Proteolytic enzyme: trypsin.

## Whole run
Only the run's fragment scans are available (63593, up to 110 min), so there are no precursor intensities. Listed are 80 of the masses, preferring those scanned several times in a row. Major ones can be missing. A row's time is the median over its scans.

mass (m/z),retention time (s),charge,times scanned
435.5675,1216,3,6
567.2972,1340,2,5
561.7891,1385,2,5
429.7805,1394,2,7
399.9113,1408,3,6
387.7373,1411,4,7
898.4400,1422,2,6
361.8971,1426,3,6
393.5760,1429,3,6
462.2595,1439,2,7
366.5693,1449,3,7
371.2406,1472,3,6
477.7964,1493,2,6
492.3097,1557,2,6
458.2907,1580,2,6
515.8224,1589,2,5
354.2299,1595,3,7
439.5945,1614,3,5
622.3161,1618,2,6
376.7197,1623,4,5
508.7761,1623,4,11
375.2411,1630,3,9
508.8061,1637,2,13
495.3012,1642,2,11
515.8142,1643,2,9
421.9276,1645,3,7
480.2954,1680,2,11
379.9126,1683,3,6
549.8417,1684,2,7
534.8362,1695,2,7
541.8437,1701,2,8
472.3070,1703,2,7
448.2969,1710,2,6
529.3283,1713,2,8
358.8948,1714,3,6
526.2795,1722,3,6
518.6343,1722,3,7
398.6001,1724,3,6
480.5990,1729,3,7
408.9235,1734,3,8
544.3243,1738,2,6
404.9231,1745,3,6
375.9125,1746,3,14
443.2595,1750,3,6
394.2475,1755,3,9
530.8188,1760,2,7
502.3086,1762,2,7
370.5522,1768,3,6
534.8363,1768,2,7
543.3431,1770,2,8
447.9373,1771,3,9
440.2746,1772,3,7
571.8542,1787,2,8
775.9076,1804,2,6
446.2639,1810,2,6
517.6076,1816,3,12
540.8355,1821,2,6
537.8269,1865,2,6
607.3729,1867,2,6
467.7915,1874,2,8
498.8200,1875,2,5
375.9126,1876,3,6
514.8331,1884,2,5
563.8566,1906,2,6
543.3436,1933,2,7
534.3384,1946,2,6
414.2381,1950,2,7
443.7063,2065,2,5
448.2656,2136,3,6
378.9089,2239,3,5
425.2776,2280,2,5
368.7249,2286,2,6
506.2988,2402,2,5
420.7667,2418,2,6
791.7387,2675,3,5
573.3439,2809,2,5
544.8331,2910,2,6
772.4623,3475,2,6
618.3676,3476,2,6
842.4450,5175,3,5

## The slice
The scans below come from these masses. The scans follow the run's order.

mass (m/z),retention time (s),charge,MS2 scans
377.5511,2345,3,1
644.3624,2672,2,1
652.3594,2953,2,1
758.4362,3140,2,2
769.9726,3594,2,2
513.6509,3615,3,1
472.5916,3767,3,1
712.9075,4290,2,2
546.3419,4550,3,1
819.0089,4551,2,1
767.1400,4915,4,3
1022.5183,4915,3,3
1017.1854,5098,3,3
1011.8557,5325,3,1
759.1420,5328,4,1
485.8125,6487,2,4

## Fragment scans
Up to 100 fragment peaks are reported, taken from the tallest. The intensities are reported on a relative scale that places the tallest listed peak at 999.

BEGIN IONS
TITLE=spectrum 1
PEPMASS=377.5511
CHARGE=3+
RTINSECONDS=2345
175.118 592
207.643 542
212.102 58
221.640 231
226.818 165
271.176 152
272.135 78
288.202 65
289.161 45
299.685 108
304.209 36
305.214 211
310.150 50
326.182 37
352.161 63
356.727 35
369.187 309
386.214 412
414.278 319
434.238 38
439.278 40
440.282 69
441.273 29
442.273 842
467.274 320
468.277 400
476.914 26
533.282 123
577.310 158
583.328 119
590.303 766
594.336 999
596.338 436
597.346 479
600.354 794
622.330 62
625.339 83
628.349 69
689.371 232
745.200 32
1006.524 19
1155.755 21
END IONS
Candidates: {"[+304.2071]-HVGFPNR": 0.99}
Labelled peaks: 442.273 = b1; 590.303 = y5; 175.118 = y1; 386.214 = y3; 414.278 = a1; 369.187 = y3-17; 689.371 = y6; 221.640 = b1^2; 305.214 = tag ion; 271.176 = b2^2; 533.282 = y4; 299.685 = b3^2; 272.135 = y2-17; 212.102 = PN internal; 289.161 = y2

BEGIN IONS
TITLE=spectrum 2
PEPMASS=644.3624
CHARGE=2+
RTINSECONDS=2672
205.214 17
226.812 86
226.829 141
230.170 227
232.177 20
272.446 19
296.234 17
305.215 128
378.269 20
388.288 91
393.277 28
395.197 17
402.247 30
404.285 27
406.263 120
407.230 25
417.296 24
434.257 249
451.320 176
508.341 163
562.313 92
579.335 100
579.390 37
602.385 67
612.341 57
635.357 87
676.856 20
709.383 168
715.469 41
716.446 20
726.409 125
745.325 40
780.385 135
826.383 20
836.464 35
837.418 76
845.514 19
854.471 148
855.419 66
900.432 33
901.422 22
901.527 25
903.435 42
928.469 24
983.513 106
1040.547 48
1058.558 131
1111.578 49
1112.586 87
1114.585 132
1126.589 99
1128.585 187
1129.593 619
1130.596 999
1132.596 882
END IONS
Candidates: {"[+304.2071]-EAGSMGK[+304.2071]": 0.90}
Labelled peaks: 434.257 = b1; 451.320 = y1; 709.383 = y4-17; 508.341 = y2; 854.471 = y6; 780.385 = b5; 305.215 = tag ion; 726.409 = y4; 406.263 = a1; 562.313 = b3; 635.357 = precursor-18^2; 837.418 = b6; 836.464 = y6-18

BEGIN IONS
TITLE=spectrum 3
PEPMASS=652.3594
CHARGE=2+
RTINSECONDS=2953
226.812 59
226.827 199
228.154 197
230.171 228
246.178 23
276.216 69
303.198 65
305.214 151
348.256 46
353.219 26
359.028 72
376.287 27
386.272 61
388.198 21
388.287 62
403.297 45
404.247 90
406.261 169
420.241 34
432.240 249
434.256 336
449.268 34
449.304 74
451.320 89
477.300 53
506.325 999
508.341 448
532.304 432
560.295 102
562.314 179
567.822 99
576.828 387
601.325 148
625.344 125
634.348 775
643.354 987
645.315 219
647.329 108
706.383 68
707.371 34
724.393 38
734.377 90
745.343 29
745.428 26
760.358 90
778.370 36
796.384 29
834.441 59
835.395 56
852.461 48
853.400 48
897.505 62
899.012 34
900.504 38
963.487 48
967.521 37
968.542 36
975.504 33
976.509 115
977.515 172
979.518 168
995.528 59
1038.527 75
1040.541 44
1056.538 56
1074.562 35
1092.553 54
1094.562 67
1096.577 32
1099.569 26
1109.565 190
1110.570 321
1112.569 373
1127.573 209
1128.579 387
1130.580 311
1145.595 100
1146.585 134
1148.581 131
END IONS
Compared with scan 2, this peptide measures about 15.99 Da heavier. Shared peaks include scan 2's b1, b3, y1 and y2. Moved by the same mass: that scan's b5 to 796.384, b6 to 853.400.
Candidates: {"[+304.2071]-EAGSM[+15.9949]GK[+304.2071]": 0.90}
Labelled peaks: 643.354 = precursor-18^2; 508.341 = y2; 434.256 = b1; 562.314 = b3; 406.261 = a1; 305.214 = tag ion; 451.320 = y1; 835.395 = b6-18; 477.300 = a2; 853.400 = b6; 852.461 = y6-18; 724.393 = y4-18; 778.370 = b5-18; 796.384 = b5

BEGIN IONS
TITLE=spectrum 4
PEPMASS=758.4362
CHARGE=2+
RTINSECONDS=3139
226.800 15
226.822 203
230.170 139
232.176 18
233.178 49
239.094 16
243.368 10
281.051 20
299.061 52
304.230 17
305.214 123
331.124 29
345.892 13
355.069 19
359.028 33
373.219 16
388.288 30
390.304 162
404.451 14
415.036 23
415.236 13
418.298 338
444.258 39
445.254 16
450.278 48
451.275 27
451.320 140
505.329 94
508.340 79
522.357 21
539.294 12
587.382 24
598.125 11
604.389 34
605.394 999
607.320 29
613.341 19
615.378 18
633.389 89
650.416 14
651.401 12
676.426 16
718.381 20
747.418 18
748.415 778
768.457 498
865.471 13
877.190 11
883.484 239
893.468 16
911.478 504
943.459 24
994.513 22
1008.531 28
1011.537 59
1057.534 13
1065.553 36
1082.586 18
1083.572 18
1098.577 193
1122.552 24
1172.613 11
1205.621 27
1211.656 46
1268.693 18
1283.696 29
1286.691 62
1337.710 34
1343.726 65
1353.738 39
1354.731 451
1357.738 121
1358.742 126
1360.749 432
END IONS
Candidates: {"[+304.2071]-LSQDYPGK[+304.2071]": 0.99}
Labelled peaks: 605.394 = y3; 748.415 = b4; 911.478 = b5; 768.457 = y4; 418.298 = b1; 883.484 = y5; 1098.577 = y7; 390.304 = a1; 451.320 = y1; 305.214 = tag ion; 505.329 = b2; 633.389 = b3; 508.340 = y2; 1011.537 = y6; 1065.553 = b7; 331.124 = SQD internal; 1008.531 = b6; 587.382 = y3-18; 994.513 = y6-17; 615.378 = b3-18; 893.468 = b5-18; 865.471 = y5-18

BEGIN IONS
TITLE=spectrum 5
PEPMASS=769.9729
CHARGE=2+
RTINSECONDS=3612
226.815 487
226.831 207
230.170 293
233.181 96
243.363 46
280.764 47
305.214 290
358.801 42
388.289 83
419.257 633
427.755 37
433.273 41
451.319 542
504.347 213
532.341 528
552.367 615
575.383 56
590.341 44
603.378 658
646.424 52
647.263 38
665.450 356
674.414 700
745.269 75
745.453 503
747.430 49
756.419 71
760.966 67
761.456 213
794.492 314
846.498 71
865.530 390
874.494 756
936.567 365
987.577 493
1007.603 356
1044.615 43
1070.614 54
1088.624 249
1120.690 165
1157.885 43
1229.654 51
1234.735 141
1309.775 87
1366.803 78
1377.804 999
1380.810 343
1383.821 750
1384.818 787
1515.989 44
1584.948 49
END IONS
Candidates: {"[+304.2071]-NLAAAEITK[+304.2071]": 0.99}
Labelled peaks: 874.494 = b6; 674.414 = b4; 603.378 = b3; 419.257 = b1; 552.367 = y2; 451.319 = y1; 532.341 = b2; 745.453 = b5; 987.577 = b7; 865.530 = y5; 936.567 = y6; 665.450 = y3; 1007.603 = y7; 794.492 = y4; 305.214 = tag ion; 1088.624 = b8; 761.456 = precursor-17^2; 504.347 = a2; 1120.690 = y8; 846.498 = a6; 760.966 = precursor-18^2; 575.383 = a3; 1070.614 = b8-18; 433.273 = y5^2

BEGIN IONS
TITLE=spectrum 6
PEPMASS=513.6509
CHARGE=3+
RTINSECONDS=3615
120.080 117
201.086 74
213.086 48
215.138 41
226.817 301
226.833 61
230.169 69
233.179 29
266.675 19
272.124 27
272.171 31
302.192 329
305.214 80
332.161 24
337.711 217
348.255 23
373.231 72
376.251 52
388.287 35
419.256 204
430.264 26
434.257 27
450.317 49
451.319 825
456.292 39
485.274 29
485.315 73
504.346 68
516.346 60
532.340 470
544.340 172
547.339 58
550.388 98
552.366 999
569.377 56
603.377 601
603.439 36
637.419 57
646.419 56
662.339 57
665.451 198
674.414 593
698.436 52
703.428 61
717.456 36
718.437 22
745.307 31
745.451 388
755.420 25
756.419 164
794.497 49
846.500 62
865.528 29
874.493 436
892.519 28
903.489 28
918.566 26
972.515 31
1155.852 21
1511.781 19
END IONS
Same neutral mass as scan 5, at another charge and at about the same time. Recurring here: scan 5's b4, b5, b6, y1, y2, y3, y4 and y5.
Candidates: {"[+304.2071]-NLAAAEITK[+304.2071]": 0.99}
Labelled peaks: 552.366 = y2; 451.319 = y1; 603.377 = b3; 674.414 = b4; 532.340 = b2; 874.493 = b6; 745.451 = b5; 419.256 = b1; 665.451 = y3; 305.214 = tag ion; 201.086 = AE internal; 504.346 = a2; 846.500 = a6; 646.419 = a4; 794.497 = y4; 215.138 = IT internal; 717.456 = a5; 865.528 = y5; 272.124 = AAE internal

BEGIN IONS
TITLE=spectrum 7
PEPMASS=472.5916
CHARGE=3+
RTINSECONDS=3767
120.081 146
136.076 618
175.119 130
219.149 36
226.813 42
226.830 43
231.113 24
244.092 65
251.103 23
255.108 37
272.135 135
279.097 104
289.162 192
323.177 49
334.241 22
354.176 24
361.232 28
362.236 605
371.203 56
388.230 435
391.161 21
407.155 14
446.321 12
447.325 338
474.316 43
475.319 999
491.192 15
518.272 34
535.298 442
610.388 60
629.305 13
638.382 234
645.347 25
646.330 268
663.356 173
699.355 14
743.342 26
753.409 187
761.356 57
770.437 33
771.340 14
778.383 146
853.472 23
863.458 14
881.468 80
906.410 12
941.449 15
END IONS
Candidates: {"[+304.2071]-GIYDQFVNR": 0.99}
Labelled peaks: 475.319 = b2; 136.076 = imm. Y; 362.236 = b1; 535.298 = y4; 388.230 = y3; 447.325 = a2; 646.330 = y5-17; 638.382 = b3; 289.162 = y2; 753.409 = b4; 663.356 = y5; 778.383 = y6; 120.081 = imm. F; 272.135 = y2-17; 175.119 = y1; 279.097 = YD internal; 881.468 = b5; 244.092 = DQ internal; 610.388 = a3; 761.356 = y6-17; 371.203 = y3-17; 518.272 = y4-17; 853.472 = a5; 251.103 = YD-28 internal; 334.241 = a1; 391.161 = DQF internal; 941.449 = y7; 407.155 = YDQ internal; 863.458 = b5-18

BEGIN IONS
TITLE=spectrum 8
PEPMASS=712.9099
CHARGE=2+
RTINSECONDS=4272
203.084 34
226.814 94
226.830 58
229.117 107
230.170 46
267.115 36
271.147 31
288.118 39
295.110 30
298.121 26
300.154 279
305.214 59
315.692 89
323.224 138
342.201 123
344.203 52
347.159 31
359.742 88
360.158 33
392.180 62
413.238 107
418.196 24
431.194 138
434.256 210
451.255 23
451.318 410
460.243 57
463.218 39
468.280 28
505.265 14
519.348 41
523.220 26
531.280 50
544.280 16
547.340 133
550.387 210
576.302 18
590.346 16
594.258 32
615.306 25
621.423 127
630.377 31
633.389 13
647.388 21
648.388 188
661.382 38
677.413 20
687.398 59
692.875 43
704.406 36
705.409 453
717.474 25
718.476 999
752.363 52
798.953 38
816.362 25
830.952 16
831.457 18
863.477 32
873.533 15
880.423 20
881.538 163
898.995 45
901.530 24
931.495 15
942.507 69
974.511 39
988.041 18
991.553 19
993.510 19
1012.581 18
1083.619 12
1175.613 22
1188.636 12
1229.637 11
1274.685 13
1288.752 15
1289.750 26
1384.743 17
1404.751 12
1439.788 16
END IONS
Candidates: {"IDLAMYPAVK[+304.2071]": 0.99}
Labelled peaks: 718.476 = y4; 451.318 = y1; 300.154 = DLA internal; 550.387 = y2; 881.538 = y5; 431.194 = DLAM internal; 621.423 = y3; 342.201 = b3; 413.238 = b4; 229.117 = b2; 305.214 = tag ion; 267.115 = MY-28 internal; 203.084 = AM internal; 295.110 = MY internal; 1012.581 = y6; 590.346 = y8-17^2; 544.280 = b5; 1083.619 = y7

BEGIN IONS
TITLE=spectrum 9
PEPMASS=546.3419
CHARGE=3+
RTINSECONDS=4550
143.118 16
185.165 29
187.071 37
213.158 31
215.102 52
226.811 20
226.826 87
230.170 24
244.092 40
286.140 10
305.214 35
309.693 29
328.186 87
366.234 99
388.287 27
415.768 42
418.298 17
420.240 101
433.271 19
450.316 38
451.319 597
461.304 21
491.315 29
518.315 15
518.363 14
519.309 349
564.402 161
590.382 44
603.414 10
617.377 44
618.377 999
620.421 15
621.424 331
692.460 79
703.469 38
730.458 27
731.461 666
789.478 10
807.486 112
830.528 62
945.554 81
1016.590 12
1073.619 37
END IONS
Candidates: {"[+304.2071]-DVVLVDAGLK[+304.2071]": 0.99}
Labelled peaks: 618.377 = b3; 731.461 = b4; 451.319 = y1; 519.309 = b2; 621.424 = y3; 564.402 = y2; 807.486 = y5; 420.240 = b1; 328.186 = LVD internal; 945.554 = b6; 692.460 = y4; 830.528 = b5; 215.102 = VD internal; 590.382 = a3; 244.092 = DAG internal; 703.469 = a4; 1073.619 = b8; 187.071 = DA internal; 305.214 = tag ion; 213.158 = VL internal; 185.165 = VL-28 internal; 491.315 = a2; 1016.590 = b7; 789.478 = y5-18; 603.414 = y3-18; 286.140 = VDA internal

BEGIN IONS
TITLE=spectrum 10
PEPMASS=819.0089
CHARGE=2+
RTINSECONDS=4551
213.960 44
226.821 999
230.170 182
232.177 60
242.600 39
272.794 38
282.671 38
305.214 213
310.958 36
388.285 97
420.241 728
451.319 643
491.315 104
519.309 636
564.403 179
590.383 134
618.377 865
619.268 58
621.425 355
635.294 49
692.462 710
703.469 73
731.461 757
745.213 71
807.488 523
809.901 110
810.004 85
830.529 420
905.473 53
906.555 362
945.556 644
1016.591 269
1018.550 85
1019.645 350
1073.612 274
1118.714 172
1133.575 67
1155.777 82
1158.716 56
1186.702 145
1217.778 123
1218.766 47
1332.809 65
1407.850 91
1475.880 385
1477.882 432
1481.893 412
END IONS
The same neutral mass as scan 9, in a different charge state and at about the same time. Shared peaks include that scan's b6, b7, b8, y1, y2, y3, y4 and y5.
Candidates: {"[+304.2071]-DVVLVDAGLK[+304.2071]": 0.99}
Labelled peaks: 618.377 = b3; 731.461 = b4; 420.241 = b1; 692.462 = y4; 945.556 = b6; 451.319 = y1; 519.309 = b2; 807.488 = y5; 830.529 = b5; 906.555 = y6; 621.425 = y3; 1019.645 = y7; 1073.612 = b8; 1016.591 = b7; 305.214 = tag ion; 564.403 = y2; 1118.714 = y8; 1186.702 = b9; 590.383 = a3; 1217.778 = y9; 491.315 = a2; 810.004 = precursor-18^2; 703.469 = a4

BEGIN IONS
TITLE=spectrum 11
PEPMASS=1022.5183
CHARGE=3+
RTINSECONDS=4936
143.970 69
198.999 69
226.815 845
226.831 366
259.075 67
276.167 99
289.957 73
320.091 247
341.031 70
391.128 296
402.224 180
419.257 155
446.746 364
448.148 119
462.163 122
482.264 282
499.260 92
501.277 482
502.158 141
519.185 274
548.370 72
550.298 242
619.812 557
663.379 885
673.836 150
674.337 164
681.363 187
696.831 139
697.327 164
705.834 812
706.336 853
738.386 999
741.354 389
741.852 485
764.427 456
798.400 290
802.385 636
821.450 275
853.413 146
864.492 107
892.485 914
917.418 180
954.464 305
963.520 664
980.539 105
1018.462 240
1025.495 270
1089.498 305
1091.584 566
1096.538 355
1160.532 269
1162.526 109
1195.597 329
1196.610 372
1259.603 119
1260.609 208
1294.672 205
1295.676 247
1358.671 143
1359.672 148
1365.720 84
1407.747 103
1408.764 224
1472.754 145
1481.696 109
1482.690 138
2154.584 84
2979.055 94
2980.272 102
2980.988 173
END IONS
Candidates: {"[+304.2071]-NMITGAAQM[+15.9949]DGAILVVAATDGPM[+15.9949]PQTR": 0.99}
Labelled peaks: 738.386 = y7-64; 892.485 = b6; 663.379 = b3; 963.520 = b7; 802.385 = y7; 1091.584 = b8; 501.277 = y4; 764.427 = b4; 1196.610 = y12-64 13C; 1096.538 = y11-64; 1195.597 = y12-64; 954.464 = y9-64; 1089.498 = y10; 391.128 = QM[+15.9949]D internal; 821.450 = b5; 1025.495 = y10-64; 1160.532 = y11; 320.091 = M[+15.9949]DG internal; 1295.676 = y13-64 13C; 550.298 = b2; 1018.462 = y9; 1294.672 = y13-64; 681.363 = y6-64; 917.418 = y8; 419.257 = b1; 1359.672 = y13 13C; 853.413 = y8-64; 1358.671 = y13; 1482.690 = b12 13C; 462.163 = AQM[+15.9949]D internal; 448.148 = QM[+15.9949]DG internal; 1259.603 = y12; 1481.696 = b12; 864.492 = a6; 276.167 = y2

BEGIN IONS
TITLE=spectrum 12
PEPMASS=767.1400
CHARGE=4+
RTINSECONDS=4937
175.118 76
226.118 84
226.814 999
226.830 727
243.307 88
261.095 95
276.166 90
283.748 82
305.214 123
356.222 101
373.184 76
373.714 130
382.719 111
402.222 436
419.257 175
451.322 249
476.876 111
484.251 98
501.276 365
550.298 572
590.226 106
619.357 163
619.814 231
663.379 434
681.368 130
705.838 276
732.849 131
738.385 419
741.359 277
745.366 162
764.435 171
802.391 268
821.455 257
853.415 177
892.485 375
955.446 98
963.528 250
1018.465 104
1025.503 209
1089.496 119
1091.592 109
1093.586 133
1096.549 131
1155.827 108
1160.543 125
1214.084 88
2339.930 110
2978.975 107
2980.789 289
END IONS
The same neutral mass as scan 11, in a different charge state and at about the same time. Recurring here: that scan's b7, b8, y2, y4, y7, y9, y10 and y11.
Candidates: {"[+304.2071]-NMITGAAQM[+15.9949]DGAILVVAATDGPM[+15.9949]PQTR": 0.99}
Labelled peaks: 550.298 = b2; 663.379 = b3; 738.385 = y7-64; 892.485 = b6; 501.276 = y4; 802.391 = y7; 821.455 = b5; 963.528 = b7; 1025.503 = y10-64; 853.415 = y8-64; 419.257 = b1; 764.435 = b4; 745.366 = y6; 681.368 = y6-64; 1160.543 = y11; 305.214 = tag ion; 1089.496 = y10; 1091.592 = b8; 1018.465 = y9; 484.251 = y4-17; 276.166 = y2; 175.118 = y1; 373.184 = y6^2

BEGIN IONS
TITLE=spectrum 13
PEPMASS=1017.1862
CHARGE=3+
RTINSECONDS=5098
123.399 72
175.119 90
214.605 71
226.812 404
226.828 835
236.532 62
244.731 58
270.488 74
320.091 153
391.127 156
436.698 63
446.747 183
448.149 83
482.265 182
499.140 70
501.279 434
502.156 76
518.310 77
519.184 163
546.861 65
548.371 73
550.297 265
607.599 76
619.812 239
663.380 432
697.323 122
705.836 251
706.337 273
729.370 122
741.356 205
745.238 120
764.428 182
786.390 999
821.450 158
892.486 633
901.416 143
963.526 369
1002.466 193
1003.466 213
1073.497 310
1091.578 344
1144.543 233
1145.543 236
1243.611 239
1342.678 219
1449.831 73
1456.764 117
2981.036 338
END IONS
Against scan 12, this peptide measures about 15.99 Da lighter. The peaks in common include that scan's b3, b4, b5, b6, b7, b8, y1 and y4. Shifted by that mass: scan 12's y6 to 729.370, y7 to 786.390, y9 to 1002.466, y10 to 1073.497, y11 to 1144.543.
Candidates: {"[+304.2071]-NMITGAAQM[+15.9949]DGAILVVAATDGPMPQTR": 0.99}
Labelled peaks: 786.390 = y7; 892.486 = b6; 501.279 = y4; 663.380 = b3; 963.526 = b7; 1091.578 = b8; 1073.497 = y10; 550.297 = b2; 1243.611 = y12; 1145.543 = y11 13C; 1144.543 = y11; 1342.678 = y13; 1003.466 = y9 13C; 1002.466 = y9; 764.428 = b4; 821.450 = b5; 391.127 = QM[+15.9949]D internal; 320.091 = M[+15.9949]DG internal; 901.416 = y8; 729.370 = y6; 175.119 = y1; 448.149 = QM[+15.9949]DG internal

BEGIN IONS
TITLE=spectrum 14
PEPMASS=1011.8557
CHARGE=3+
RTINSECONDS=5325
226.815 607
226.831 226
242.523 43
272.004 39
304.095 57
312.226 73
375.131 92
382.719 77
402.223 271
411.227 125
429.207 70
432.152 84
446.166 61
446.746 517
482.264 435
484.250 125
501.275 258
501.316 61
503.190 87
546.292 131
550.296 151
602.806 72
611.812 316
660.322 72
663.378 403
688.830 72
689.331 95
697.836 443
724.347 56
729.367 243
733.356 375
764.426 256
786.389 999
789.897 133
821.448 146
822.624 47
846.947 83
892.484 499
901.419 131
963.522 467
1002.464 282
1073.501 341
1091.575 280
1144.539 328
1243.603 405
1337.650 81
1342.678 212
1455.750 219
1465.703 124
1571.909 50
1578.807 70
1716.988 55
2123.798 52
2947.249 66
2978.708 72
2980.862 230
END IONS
Against scan 13, the neutral mass is about 15.99 Da lighter. Recurring here: that scan's y6, y7, y8, y9, y10, y11, y12 and y13.
Candidates: {"[+304.2071]-NMITGAAQMDGAILVVAATDGPMPQTR": 0.99}
Labelled peaks: 786.389 = y7; 892.484 = b6; 963.522 = b7; 1243.603 = y12; 663.378 = b3; 1073.501 = y10; 1144.539 = y11; 1002.464 = y9; 1091.575 = b8; 501.275 = y4; 764.426 = b4; 729.367 = y6; 1455.750 = y14; 1342.678 = y13; 550.296 = b2; 821.448 = b5; 901.419 = y8; 484.250 = y4-17; 1465.703 = b12; 375.131 = QMD internal; 432.152 = QMDG internal; 1337.650 = b10; 312.226 = LVV internal; 446.166 = AQMD internal; 304.095 = MDG internal

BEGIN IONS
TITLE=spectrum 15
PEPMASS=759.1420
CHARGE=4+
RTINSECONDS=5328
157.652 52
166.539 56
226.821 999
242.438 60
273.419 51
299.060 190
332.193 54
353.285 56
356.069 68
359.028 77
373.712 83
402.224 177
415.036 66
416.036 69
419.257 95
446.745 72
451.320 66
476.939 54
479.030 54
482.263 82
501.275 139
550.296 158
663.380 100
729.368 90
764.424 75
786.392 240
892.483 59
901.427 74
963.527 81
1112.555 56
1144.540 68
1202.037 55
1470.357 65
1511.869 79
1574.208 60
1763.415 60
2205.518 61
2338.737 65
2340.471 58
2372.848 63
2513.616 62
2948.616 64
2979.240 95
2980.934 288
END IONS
Same neutral mass as scan 14, at another charge and at about the same time. Shared peaks include scan 14's b4, b6, b7, y4, y6, y7, y8 and y11.
Candidates: {"[+304.2071]-NMITGAAQMDGAILVVAATDGPMPQTR": 0.90}
Labelled peaks: 786.392 = y7; 550.296 = b2; 501.275 = y4; 663.380 = b3; 419.257 = b1; 729.368 = y6; 963.527 = b7; 764.424 = b4; 901.427 = y8; 1144.540 = y11; 892.483 = b6

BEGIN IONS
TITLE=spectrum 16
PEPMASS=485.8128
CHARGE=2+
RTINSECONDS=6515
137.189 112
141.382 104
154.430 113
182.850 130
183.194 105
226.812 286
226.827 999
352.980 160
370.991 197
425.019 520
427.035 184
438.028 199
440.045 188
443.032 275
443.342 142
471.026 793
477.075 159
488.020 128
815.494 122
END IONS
Candidates: unassigned

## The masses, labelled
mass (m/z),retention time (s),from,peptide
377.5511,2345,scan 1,[+304.2071]-HVGFPNR
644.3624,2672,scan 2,[+304.2071]-EAGSMGK[+304.2071]
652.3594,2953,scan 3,[+304.2071]-EAGSM[+15.9949]GK[+304.2071]
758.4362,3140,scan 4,[+304.2071]-LSQDYPGK[+304.2071]
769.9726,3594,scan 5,[+304.2071]-NLAAAEITK[+304.2071]
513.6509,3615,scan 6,[+304.2071]-NLAAAEITK[+304.2071]
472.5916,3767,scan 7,[+304.2071]-GIYDQFVNR
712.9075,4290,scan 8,IDLAMYPAVK[+304.2071]
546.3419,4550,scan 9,[+304.2071]-DVVLVDAGLK[+304.2071]
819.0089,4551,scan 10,[+304.2071]-DVVLVDAGLK[+304.2071]
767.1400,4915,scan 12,[+304.2071]-NMITGAAQM[+15.9949]DGAILVVAATDGPM[+15.9949]PQTR
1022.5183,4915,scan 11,[+304.2071]-NMITGAAQM[+15.9949]DGAILVVAATDGPM[+15.9949]PQTR
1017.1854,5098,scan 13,[+304.2071]-NMITGAAQM[+15.9949]DGAILVVAATDGPMPQTR
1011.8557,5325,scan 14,[+304.2071]-NMITGAAQMDGAILVVAATDGPMPQTR
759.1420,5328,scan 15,[+304.2071]-NMITGAAQMDGAILVVAATDGPMPQTR
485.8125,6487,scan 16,unknown